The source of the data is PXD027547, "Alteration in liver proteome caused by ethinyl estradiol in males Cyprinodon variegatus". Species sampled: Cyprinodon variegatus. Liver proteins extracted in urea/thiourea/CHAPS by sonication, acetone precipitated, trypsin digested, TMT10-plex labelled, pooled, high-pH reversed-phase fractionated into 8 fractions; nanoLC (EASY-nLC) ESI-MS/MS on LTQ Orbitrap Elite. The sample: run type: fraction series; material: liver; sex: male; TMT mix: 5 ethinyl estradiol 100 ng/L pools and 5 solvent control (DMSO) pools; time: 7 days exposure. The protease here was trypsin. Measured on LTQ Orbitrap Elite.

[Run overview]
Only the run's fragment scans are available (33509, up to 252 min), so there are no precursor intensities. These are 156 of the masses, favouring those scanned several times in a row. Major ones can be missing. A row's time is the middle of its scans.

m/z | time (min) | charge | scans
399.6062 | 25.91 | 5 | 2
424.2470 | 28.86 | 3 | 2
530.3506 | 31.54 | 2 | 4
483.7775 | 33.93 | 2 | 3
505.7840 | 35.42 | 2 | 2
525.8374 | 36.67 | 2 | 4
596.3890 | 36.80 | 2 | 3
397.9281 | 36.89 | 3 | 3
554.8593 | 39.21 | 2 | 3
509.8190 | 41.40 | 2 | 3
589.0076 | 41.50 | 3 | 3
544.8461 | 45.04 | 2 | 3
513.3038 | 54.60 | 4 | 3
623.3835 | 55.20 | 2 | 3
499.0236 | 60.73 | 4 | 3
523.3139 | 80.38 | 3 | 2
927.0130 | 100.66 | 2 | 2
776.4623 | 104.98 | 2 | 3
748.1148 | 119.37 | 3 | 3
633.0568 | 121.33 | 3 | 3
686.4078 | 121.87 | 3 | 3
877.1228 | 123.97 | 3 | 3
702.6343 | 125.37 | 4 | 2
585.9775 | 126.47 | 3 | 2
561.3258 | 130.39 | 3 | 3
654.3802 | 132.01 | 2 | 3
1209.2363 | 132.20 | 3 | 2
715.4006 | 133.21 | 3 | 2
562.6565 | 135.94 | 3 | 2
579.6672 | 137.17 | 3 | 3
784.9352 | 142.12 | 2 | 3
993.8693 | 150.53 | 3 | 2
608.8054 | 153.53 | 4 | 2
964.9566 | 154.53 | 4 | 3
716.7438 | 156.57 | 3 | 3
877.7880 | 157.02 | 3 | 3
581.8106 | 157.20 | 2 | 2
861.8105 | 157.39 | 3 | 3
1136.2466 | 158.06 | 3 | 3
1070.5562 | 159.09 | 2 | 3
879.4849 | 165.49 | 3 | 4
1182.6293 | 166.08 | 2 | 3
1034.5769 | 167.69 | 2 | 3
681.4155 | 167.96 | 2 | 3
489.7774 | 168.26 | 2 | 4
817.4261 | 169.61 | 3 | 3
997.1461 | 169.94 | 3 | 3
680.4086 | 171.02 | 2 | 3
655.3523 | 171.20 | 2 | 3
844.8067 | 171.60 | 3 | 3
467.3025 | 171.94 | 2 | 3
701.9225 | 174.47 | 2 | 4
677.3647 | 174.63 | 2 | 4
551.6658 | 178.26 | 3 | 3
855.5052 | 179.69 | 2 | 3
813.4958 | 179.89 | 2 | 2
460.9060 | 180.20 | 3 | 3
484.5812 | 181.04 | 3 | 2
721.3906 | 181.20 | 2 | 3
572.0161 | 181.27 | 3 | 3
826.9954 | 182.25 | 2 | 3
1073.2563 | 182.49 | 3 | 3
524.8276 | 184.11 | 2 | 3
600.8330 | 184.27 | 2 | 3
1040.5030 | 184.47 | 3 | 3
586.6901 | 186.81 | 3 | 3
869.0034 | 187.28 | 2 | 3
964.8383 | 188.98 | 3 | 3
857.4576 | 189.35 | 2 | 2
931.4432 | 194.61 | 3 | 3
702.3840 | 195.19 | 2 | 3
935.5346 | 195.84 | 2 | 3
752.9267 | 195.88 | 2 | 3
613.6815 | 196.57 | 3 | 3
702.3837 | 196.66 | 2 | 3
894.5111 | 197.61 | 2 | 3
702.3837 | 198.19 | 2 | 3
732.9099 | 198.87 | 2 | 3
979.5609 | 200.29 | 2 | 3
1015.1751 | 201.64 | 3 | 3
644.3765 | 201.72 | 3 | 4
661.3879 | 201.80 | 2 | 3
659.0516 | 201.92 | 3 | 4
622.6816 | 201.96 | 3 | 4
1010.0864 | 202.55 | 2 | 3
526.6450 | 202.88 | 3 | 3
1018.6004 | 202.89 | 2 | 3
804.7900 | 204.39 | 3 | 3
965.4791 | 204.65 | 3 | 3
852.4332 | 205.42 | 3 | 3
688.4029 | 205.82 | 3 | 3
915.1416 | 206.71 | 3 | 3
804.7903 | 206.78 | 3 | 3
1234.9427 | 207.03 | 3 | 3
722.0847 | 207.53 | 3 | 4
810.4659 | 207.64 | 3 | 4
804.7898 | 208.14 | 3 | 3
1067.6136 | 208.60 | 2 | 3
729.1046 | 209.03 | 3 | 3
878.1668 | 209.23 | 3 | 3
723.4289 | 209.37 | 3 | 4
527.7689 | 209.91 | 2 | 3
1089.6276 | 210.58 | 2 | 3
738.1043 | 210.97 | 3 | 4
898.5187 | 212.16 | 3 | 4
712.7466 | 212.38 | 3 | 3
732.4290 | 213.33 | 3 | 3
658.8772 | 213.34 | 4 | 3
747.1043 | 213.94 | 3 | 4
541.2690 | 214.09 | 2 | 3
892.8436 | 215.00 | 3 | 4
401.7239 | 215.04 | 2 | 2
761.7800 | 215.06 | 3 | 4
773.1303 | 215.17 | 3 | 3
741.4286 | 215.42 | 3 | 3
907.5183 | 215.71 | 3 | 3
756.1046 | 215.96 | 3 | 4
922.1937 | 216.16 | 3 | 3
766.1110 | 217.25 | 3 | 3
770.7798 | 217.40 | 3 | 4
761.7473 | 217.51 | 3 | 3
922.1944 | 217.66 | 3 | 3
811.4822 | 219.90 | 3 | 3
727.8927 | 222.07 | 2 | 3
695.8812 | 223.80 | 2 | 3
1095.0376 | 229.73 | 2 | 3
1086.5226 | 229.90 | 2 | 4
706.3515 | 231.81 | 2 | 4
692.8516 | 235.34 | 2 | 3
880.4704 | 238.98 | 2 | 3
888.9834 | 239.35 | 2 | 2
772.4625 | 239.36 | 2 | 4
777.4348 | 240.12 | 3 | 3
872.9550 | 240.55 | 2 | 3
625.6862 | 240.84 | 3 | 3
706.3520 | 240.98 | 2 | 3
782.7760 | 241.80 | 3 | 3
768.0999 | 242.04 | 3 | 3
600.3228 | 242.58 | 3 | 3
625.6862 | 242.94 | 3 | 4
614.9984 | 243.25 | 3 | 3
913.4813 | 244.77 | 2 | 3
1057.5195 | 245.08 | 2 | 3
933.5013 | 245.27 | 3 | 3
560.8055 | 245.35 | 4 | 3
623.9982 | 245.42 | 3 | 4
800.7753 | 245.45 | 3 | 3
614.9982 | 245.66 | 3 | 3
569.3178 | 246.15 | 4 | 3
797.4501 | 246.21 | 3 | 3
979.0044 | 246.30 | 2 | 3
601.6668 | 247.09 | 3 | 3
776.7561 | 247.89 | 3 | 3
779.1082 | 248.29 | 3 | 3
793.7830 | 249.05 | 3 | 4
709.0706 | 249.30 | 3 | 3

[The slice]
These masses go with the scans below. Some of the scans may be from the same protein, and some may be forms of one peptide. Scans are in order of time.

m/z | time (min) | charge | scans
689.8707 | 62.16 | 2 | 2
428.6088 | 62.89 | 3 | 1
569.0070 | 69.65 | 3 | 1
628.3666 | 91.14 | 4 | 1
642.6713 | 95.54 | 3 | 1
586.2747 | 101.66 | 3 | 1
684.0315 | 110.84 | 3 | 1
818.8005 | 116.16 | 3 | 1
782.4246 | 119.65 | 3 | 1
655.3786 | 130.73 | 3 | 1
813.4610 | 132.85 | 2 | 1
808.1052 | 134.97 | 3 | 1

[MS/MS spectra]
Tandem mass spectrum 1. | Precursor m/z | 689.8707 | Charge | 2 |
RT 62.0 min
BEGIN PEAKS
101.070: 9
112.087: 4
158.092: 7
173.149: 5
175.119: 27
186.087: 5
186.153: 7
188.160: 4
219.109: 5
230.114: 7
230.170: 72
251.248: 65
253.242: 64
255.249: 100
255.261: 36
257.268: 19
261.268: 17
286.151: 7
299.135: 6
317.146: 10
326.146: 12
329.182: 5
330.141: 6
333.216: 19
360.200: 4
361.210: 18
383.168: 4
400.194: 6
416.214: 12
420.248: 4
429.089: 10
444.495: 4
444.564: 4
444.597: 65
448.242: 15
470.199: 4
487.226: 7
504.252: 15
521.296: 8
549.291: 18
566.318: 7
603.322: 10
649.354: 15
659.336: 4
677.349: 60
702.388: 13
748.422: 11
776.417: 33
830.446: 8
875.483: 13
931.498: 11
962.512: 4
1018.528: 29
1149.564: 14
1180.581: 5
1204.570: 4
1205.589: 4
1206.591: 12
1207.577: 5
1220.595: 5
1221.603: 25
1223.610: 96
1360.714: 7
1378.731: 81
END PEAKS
Rank 1: (+229.16)-MSTQVVSGGQR (very strong)
Protein: Alpha-2-HS-glycoprotein 2 (A0A3Q2DWT3)
Matched peaks: 175.12 -> y1, 360.20 -> y3, 504.25 -> y5, 603.32 -> y6, 702.39 -> y7, 830.45 -> y8, 931.50 -> y9, 1018.53 -> y10, 361.21 -> b1, 448.24 -> b2, 549.29 -> b3, 677.35 -> b4, 776.42 -> b5, 875.48 -> b6, 962.51 -> b7, 158.09 -> y1-NH3, 286.15 -> y2-NH3, 400.19 -> y4-NH3, 487.23 -> y5-NH3, 659.34 -> b4-H2O, 333.22 -> a1, 420.25 -> a2, 521.30 -> a3, 649.35 -> a4, 748.42 -> a5, 1378.73 -> prec, 299.14 -> internal-STQ-H2O, 317.15 -> internal-STQ, 329.18 -> internal-TQV, 330.14 -> internal-SGGQ, 416.21 -> internal-STQV, 101.07 -> Imm-Q, 112.09 -> Imm-R-NH3, 230.17 -> intact tag

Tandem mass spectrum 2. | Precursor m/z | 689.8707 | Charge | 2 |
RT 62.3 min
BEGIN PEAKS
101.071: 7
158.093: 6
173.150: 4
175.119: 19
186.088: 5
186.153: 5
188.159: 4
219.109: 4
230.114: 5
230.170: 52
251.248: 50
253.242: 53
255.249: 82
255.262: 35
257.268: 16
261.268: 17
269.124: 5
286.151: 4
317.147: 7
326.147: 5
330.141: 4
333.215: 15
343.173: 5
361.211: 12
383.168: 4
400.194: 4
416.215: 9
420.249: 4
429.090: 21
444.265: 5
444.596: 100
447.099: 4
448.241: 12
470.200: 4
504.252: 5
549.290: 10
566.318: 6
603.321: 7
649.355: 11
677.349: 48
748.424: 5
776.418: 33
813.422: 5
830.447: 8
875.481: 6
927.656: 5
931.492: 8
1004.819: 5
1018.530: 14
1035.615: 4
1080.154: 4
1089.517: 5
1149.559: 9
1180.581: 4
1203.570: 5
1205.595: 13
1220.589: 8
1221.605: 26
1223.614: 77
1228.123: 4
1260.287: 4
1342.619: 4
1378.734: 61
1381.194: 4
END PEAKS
Same precursor as scan 1 and at about the same time. Recurring here: scan 1's b5, b6, y1, y5, y6, y8, y9 and y10.
Rank 1: (+229.16)-MSTQVVSGGQR (very strong)
Protein: Alpha-2-HS-glycoprotein 2 (A0A3Q2DWT3)
Matched peaks: 175.12 -> y1, 504.25 -> y5, 603.32 -> y6, 830.45 -> y8, 931.49 -> y9, 1018.53 -> y10, 361.21 -> b1, 448.24 -> b2, 549.29 -> b3, 677.35 -> b4, 776.42 -> b5, 875.48 -> b6, 158.09 -> y1-NH3, 286.15 -> y2-NH3, 343.17 -> y3-NH3, 400.19 -> y4-NH3, 813.42 -> y8-NH3, 333.22 -> a1, 420.25 -> a2, 649.36 -> a4, 748.42 -> a5, 1378.73 -> prec, 317.15 -> internal-STQ, 330.14 -> internal-SGGQ, 416.22 -> internal-STQV, 101.07 -> Imm-Q, 230.17 -> intact tag

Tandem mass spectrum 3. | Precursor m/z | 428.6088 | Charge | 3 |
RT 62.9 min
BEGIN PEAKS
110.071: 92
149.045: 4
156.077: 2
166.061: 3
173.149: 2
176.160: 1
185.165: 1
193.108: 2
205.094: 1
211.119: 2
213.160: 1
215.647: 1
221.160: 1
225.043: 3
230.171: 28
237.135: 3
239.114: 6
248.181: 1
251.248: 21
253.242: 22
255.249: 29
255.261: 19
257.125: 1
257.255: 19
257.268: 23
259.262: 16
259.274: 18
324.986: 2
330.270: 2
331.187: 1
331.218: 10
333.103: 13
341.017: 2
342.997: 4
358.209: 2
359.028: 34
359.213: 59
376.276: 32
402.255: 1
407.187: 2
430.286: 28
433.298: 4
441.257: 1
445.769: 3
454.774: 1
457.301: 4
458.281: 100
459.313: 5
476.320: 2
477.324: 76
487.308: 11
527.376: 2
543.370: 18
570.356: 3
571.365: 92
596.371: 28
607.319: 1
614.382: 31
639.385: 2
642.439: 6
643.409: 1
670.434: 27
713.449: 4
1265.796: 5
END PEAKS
Rank 1: (+229.16)-EVLVHTK(+229.16) (very strong)
Protein: H15 domain-containing protein (A0A3Q2DWY9)
Matched peaks: 376.28 -> y1, 477.32 -> y2, 614.38 -> y3, 713.45 -> y4, 359.21 -> b1, 458.28 -> b2, 571.37 -> b3, 670.43 -> b4, 454.77 -> b6^2+, 459.31 -> y2-H2O, 596.37 -> y3-H2O, 445.77 -> b6-H2O^2+, 331.22 -> a1, 430.29 -> a2, 543.37 -> a3, 642.44 -> a4, 185.17 -> internal-VL-CO, 211.12 -> internal-HT-CO, 213.16 -> internal-VL, 237.14 -> internal-VH, 239.11 -> internal-HT, 110.07 -> Imm-H, 230.17 -> intact tag

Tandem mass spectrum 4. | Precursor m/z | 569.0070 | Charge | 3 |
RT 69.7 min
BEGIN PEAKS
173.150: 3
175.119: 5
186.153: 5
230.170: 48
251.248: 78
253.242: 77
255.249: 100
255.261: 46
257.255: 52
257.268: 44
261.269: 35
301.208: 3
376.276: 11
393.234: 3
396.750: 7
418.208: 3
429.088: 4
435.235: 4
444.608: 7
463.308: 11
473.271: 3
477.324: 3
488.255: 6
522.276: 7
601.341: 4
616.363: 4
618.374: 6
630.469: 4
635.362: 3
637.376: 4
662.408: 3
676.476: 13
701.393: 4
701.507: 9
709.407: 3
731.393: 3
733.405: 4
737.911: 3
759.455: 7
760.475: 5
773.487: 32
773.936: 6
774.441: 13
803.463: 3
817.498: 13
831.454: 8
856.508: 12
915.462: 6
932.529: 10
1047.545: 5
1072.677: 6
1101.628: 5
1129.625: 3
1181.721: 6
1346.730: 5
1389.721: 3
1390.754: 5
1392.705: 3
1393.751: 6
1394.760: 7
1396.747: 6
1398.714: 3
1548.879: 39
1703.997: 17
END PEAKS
Rank 1: (+229.16)-AK(+229.16)N(+0.98)DGPSLSK(+229.16) (strong)
Protein: H15 domain-containing protein (A0A3Q2DWY9)
Matched peaks: 376.28 -> y1, 463.31 -> y2, 760.48 -> y5, 817.50 -> y6, 932.53 -> y7, 1047.55 -> y8, 301.21 -> b1, 773.49 -> b3, 473.27 -> b5^2+, 1129.63 -> b7, 630.47 -> a2, 1101.63 -> a7, 230.17 -> intact tag

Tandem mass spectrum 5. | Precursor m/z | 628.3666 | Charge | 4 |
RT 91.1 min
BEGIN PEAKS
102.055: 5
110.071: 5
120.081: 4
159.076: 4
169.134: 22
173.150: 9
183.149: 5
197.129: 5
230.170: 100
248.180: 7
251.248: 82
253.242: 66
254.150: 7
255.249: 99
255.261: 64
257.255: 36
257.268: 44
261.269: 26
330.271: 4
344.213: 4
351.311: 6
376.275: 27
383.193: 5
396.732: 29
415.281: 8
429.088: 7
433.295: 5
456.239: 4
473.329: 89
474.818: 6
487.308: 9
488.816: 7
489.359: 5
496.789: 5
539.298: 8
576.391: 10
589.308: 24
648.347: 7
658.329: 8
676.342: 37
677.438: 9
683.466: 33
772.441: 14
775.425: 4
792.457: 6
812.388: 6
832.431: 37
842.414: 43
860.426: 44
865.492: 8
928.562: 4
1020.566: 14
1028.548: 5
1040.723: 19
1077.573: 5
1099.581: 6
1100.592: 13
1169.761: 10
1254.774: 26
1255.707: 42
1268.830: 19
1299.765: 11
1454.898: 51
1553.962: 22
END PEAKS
Rank 1: IFRGDSPSPVGEVEK(+229.16)PLPK(+229.16) (very strong)
Protein: Membrane-associated progesterone receptor component 1 (A0A3Q2DRX0)
Matched peaks: 376.28 -> y1, 473.33 -> y2, 683.47 -> y4, 1040.72 -> y5, 1169.76 -> y6, 1268.83 -> y7, 1454.90 -> y9, 1553.96 -> y10, 589.31 -> b5, 676.34 -> b6, 860.43 -> b8, 658.33 -> b6-H2O, 842.41 -> b8-H2O, 648.35 -> a6, 832.43 -> a8, 254.15 -> internal-PVG, 383.19 -> internal-PVGE, 102.06 -> Imm-E, 120.08 -> Imm-F, 230.17 -> intact tag

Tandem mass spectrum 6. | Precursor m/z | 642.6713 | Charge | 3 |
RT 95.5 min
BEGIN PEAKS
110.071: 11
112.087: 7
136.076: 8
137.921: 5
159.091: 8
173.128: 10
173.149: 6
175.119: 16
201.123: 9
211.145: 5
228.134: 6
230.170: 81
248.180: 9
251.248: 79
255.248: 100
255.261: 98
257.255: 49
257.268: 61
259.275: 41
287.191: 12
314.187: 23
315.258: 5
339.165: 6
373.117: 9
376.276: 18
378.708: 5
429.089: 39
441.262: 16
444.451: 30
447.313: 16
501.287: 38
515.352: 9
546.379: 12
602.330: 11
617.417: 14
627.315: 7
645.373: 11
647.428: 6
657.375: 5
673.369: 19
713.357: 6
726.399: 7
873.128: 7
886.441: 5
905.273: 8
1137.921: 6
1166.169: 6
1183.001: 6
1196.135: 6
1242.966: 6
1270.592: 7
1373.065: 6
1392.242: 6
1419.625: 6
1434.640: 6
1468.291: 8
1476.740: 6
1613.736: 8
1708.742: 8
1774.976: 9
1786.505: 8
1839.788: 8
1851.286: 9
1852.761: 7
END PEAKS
Rank 1: (+229.16)-GVDTAPC(+57.02)DWYK(+229.16)R (strong)
Protein: Cytochrome c oxidase subunit (A0A3Q2DLF7)
Matched peaks: 175.12 -> y1, 441.26 -> y4^2+, 627.32 -> y7^2+, 713.36 -> y9^2+, 287.19 -> b1, 501.29 -> b3, 602.33 -> b4, 673.37 -> b5, 515.35 -> y2-NH3, 645.37 -> a5, 112.09 -> Imm-R-NH3, 136.08 -> Imm-Y, 159.09 -> Imm-W, 230.17 -> intact tag

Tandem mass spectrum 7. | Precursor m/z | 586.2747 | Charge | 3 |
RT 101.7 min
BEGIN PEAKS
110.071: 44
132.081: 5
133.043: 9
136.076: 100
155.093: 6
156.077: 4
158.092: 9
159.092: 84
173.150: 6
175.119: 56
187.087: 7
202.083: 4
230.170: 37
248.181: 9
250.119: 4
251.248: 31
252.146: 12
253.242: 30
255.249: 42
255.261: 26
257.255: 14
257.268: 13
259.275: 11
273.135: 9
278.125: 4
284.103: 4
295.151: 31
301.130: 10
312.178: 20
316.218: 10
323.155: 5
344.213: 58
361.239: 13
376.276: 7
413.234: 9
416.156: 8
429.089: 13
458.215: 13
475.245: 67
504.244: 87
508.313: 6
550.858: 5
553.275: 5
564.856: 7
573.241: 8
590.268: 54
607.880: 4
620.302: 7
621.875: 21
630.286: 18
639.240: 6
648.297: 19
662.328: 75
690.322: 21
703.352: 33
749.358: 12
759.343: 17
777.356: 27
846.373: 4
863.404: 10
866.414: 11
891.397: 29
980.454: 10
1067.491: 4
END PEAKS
Rank 1: (+229.16)-NC(+57.02)WSNYLDYHR (very strong)
Protein: Cytochrome c oxidase subunit (A0A3Q2DLF7)
Matched peaks: 175.12 -> y1, 312.18 -> y2, 475.25 -> y3, 590.27 -> y4, 703.35 -> y5, 866.41 -> y6, 980.45 -> y7, 1067.49 -> y8, 344.21 -> b1, 504.24 -> b2, 690.32 -> b3, 777.36 -> b4, 891.40 -> b5, 158.09 -> y1-NH3, 295.15 -> y2-NH3, 458.22 -> y3-NH3, 573.24 -> y4-NH3, 759.34 -> b4-H2O, 316.22 -> a1, 662.33 -> a3, 749.36 -> a4, 863.40 -> a5, 202.08 -> internal-SN, 273.14 -> internal-YH-CO, 301.13 -> internal-YH, 416.16 -> internal-DYH, 110.07 -> Imm-H, 133.04 -> Imm-C(cam), 136.08 -> Imm-Y, 159.09 -> Imm-W, 230.17 -> intact tag

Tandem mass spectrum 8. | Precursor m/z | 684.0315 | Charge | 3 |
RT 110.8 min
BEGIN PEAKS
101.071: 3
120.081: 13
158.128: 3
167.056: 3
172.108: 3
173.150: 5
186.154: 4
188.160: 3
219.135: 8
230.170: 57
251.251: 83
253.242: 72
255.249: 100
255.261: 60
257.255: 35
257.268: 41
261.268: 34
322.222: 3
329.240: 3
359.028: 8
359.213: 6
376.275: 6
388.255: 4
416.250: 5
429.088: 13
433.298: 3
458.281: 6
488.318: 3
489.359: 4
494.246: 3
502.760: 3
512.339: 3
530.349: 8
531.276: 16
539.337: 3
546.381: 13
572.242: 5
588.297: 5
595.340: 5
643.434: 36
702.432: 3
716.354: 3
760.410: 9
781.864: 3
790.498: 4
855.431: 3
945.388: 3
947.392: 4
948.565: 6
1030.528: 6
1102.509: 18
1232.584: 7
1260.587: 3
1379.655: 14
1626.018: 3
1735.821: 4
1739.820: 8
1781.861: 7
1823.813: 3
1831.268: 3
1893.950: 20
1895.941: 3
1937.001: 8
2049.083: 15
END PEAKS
Rank 1: (+229.16)-WDGQRDDGTFPGK(+229.16)I (very strong)
Protein: Cytochrome c oxidase subunit (A0A3Q2DLF7)
Matched peaks: 489.36 -> y2, 546.38 -> y3, 643.43 -> y4, 322.22 -> y4^2+, 790.50 -> y5, 948.57 -> y7, 760.41 -> y12^2+, 416.25 -> b1, 531.28 -> b2, 588.30 -> b3, 716.35 -> b4, 494.25 -> b6^2+, 1102.51 -> b7, 1260.59 -> b9, 855.43 -> b5-NH3, 388.26 -> a1, 1232.58 -> a9, 101.07 -> Imm-Q, 120.08 -> Imm-F, 230.17 -> intact tag

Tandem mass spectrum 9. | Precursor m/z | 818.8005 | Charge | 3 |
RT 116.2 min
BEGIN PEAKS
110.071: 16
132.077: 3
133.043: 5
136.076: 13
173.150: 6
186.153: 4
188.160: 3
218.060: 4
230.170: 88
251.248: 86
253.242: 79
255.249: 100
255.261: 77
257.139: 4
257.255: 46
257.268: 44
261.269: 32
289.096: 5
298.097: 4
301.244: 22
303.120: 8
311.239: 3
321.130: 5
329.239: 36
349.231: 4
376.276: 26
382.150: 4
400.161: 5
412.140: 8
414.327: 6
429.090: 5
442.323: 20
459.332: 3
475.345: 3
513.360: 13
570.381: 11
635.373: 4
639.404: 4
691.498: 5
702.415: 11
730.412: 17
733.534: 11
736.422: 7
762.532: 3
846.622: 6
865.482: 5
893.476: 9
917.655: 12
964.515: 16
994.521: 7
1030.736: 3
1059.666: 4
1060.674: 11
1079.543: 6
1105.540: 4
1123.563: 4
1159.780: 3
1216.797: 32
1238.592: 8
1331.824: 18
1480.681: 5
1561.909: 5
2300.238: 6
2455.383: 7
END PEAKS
Rank 1: unknown

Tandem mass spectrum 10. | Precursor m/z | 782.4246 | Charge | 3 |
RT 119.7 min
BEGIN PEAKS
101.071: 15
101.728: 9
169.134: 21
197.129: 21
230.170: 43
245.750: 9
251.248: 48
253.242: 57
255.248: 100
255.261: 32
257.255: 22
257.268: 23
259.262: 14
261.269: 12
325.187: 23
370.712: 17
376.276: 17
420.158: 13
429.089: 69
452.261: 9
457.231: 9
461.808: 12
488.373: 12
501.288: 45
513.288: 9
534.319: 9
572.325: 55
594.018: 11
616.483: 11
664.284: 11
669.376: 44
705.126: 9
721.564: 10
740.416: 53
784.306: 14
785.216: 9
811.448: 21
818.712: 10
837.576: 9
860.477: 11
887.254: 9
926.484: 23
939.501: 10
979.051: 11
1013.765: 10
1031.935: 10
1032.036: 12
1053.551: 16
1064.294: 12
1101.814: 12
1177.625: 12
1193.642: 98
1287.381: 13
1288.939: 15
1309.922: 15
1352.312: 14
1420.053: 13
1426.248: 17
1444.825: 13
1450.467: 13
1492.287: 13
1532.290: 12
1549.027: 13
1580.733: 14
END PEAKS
Rank 1: (+229.16)-VGDAPAAQNVPVAPVQLC(+57.02)PGR (strong)
Protein: Alpha-2-HS-glycoprotein 2 (A0A3Q2DWT3)
Matched peaks: 926.48 -> y8, 1193.64 -> y11, 501.29 -> b3, 572.33 -> b4, 669.38 -> b5, 740.42 -> b6, 811.45 -> b7, 939.50 -> b8, 1053.55 -> b9, 325.19 -> internal-PVQ, 101.07 -> Imm-Q, 230.17 -> intact tag

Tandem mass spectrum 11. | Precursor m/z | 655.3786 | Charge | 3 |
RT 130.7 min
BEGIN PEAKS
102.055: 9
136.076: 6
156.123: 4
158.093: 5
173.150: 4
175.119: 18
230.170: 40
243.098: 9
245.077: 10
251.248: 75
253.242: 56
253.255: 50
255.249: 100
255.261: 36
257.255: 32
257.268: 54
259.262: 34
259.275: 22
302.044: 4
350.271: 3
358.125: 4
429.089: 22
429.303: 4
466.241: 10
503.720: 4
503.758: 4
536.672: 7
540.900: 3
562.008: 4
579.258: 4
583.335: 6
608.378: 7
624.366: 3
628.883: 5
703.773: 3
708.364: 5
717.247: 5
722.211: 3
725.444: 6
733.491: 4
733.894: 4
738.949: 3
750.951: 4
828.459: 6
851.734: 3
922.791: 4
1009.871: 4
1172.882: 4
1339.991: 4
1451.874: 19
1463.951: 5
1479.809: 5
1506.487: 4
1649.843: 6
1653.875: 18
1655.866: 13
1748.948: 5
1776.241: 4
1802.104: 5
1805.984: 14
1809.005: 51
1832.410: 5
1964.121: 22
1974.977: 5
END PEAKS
Rank 1: (+42.01)-AEDIK(+229.16)AK(+229.16)LEQYR (strong)
Protein: Cytochrome c oxidase subunit (A0A3Q2DLF7)
Matched peaks: 175.12 -> y1, 466.24 -> y3, 708.36 -> y5, 243.10 -> b2, 358.13 -> b3, 828.46 -> b5, 628.88 -> b7^2+, 158.09 -> y1-NH3, 738.95 -> y8-NH3^2+, 1964.12 -> prec, 102.06 -> Imm-E, 136.08 -> Imm-Y, 230.17 -> intact tag

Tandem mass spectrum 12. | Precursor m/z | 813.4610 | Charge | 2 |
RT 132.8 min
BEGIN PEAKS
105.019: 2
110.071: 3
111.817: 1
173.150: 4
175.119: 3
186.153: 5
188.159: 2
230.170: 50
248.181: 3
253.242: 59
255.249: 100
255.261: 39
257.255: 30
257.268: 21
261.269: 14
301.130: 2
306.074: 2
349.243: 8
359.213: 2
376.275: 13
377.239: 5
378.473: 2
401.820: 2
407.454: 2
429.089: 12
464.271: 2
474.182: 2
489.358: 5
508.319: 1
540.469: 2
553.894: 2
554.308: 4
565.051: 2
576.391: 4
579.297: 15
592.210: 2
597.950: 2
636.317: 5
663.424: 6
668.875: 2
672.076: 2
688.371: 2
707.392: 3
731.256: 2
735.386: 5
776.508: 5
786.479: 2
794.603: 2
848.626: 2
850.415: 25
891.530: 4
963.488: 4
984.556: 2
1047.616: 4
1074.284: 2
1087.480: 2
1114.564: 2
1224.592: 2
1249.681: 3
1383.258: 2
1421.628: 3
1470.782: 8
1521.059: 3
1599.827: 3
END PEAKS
Rank 1: (+229.16)-FSDGVDISSLK(+229.16) (very strong)
Protein: Beta-2-glycoprotein 1 (A0A3Q2GH36)
Matched peaks: 376.28 -> y1, 489.36 -> y2, 576.39 -> y3, 663.42 -> y4, 776.51 -> y5, 891.53 -> y6, 1047.62 -> y8, 1249.68 -> y10, 377.24 -> b1, 464.27 -> b2, 579.30 -> b3, 636.32 -> b4, 735.39 -> b5, 850.42 -> b6, 963.49 -> b7, 349.24 -> a1, 707.39 -> a5, 230.17 -> intact tag

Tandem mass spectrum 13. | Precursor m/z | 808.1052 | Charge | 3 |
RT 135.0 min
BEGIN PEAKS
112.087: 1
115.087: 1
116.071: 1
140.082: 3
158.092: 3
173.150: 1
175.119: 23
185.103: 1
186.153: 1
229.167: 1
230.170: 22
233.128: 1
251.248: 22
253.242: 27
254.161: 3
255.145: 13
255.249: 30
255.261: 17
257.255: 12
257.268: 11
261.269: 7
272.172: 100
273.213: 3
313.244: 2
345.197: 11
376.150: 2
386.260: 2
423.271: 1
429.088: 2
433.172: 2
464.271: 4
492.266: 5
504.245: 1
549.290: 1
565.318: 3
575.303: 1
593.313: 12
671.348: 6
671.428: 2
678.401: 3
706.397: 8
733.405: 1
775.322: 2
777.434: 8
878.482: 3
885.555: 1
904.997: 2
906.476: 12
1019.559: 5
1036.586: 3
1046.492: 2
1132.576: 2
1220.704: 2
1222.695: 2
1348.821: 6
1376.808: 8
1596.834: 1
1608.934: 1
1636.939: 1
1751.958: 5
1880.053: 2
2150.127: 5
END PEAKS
Rank 1: (+229.16)-DFTLAELK(+229.16)PYDGVQDPR (very strong)
Protein: Membrane-associated progesterone receptor component 1 (A0A3Q2DRX0)
Matched peaks: 175.12 -> y1, 272.17 -> y2, 671.35 -> y6, 1046.49 -> y9, 345.20 -> b1, 492.27 -> b2, 593.31 -> b3, 706.40 -> b4, 777.43 -> b5, 906.48 -> b6, 1019.56 -> b7, 1376.81 -> b8, 1636.94 -> b10, 1751.96 -> b11, 905.00 -> b12^2+, 158.09 -> y1-NH3, 254.16 -> y2-H2O, 255.15 -> y2-NH3, 575.30 -> b3-H2O, 464.27 -> a2, 565.32 -> a3, 678.40 -> a4, 878.48 -> a6, 1348.82 -> a8, 1608.93 -> a10, 376.15 -> internal-PYD, 433.17 -> internal-PYDG, 671.43 -> internal-AELK(+229.16), 733.41 -> internal-K(+229.16)PYD, 112.09 -> Imm-R-NH3, 230.17 -> intact tag

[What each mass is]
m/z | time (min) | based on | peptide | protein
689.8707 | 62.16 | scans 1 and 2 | (+229.16)-MSTQVVSGGQR | Alpha-2-HS-glycoprotein 2 (A0A3Q2DWT3)
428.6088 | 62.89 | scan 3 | (+229.16)-EVLVHTK(+229.16) | H15 domain-containing protein (A0A3Q2DWY9)
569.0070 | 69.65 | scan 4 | (+229.16)-AK(+229.16)N(+0.98)DGPSLSK(+229.16) | H15 domain-containing protein (A0A3Q2DWY9)
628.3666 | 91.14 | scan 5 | IFRGDSPSPVGEVEK(+229.16)PLPK(+229.16) | Membrane-associated progesterone receptor component 1 (A0A3Q2DRX0)
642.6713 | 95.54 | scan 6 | (+229.16)-GVDTAPC(+57.02)DWYK(+229.16)R | Cytochrome c oxidase subunit (A0A3Q2DLF7)
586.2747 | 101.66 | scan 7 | (+229.16)-NC(+57.02)WSNYLDYHR | Cytochrome c oxidase subunit (A0A3Q2DLF7)
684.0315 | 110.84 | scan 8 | (+229.16)-WDGQRDDGTFPGK(+229.16)I | Cytochrome c oxidase subunit (A0A3Q2DLF7)
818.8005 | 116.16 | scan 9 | unlabelled | -
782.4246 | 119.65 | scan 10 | (+229.16)-VGDAPAAQNVPVAPVQLC(+57.02)PGR | Alpha-2-HS-glycoprotein 2 (A0A3Q2DWT3)
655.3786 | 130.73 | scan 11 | (+42.01)-AEDIK(+229.16)AK(+229.16)LEQYR | Cytochrome c oxidase subunit (A0A3Q2DLF7)
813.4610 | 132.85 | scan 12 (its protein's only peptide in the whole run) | (+229.16)-FSDGVDISSLK(+229.16) | Beta-2-glycoprotein 1 (A0A3Q2GH36) (rests on one peptide)
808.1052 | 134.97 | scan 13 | (+229.16)-DFTLAELK(+229.16)PYDGVQDPR | Membrane-associated progesterone receptor component 1 (A0A3Q2DRX0)

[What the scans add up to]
- Scans 1, 2 and 10: 2 peptides of Alpha-2-HS-glycoprotein 2 (A0A3Q2DWT3). These scans cover residues 179-189 and 344-364 of its 368 residues.
- Scans 3 and 4: 2 peptides of H15 domain-containing protein (A0A3Q2DWY9). These scans cover residues 25-34 and 83-89 of its 200 residues.
- Scans 5 and 13: 2 peptides of Membrane-associated progesterone receptor component 1 (A0A3Q2DRX0). These scans cover residues 44-62 and 67-83 of its 187 residues.
- Scans 6, 7, 8 and 11: 4 peptides of Cytochrome c oxidase subunit (A0A3Q2DLF7). These scans cover residues 2-13, 29-39, 48-59 and 73-86 of its 86 residues.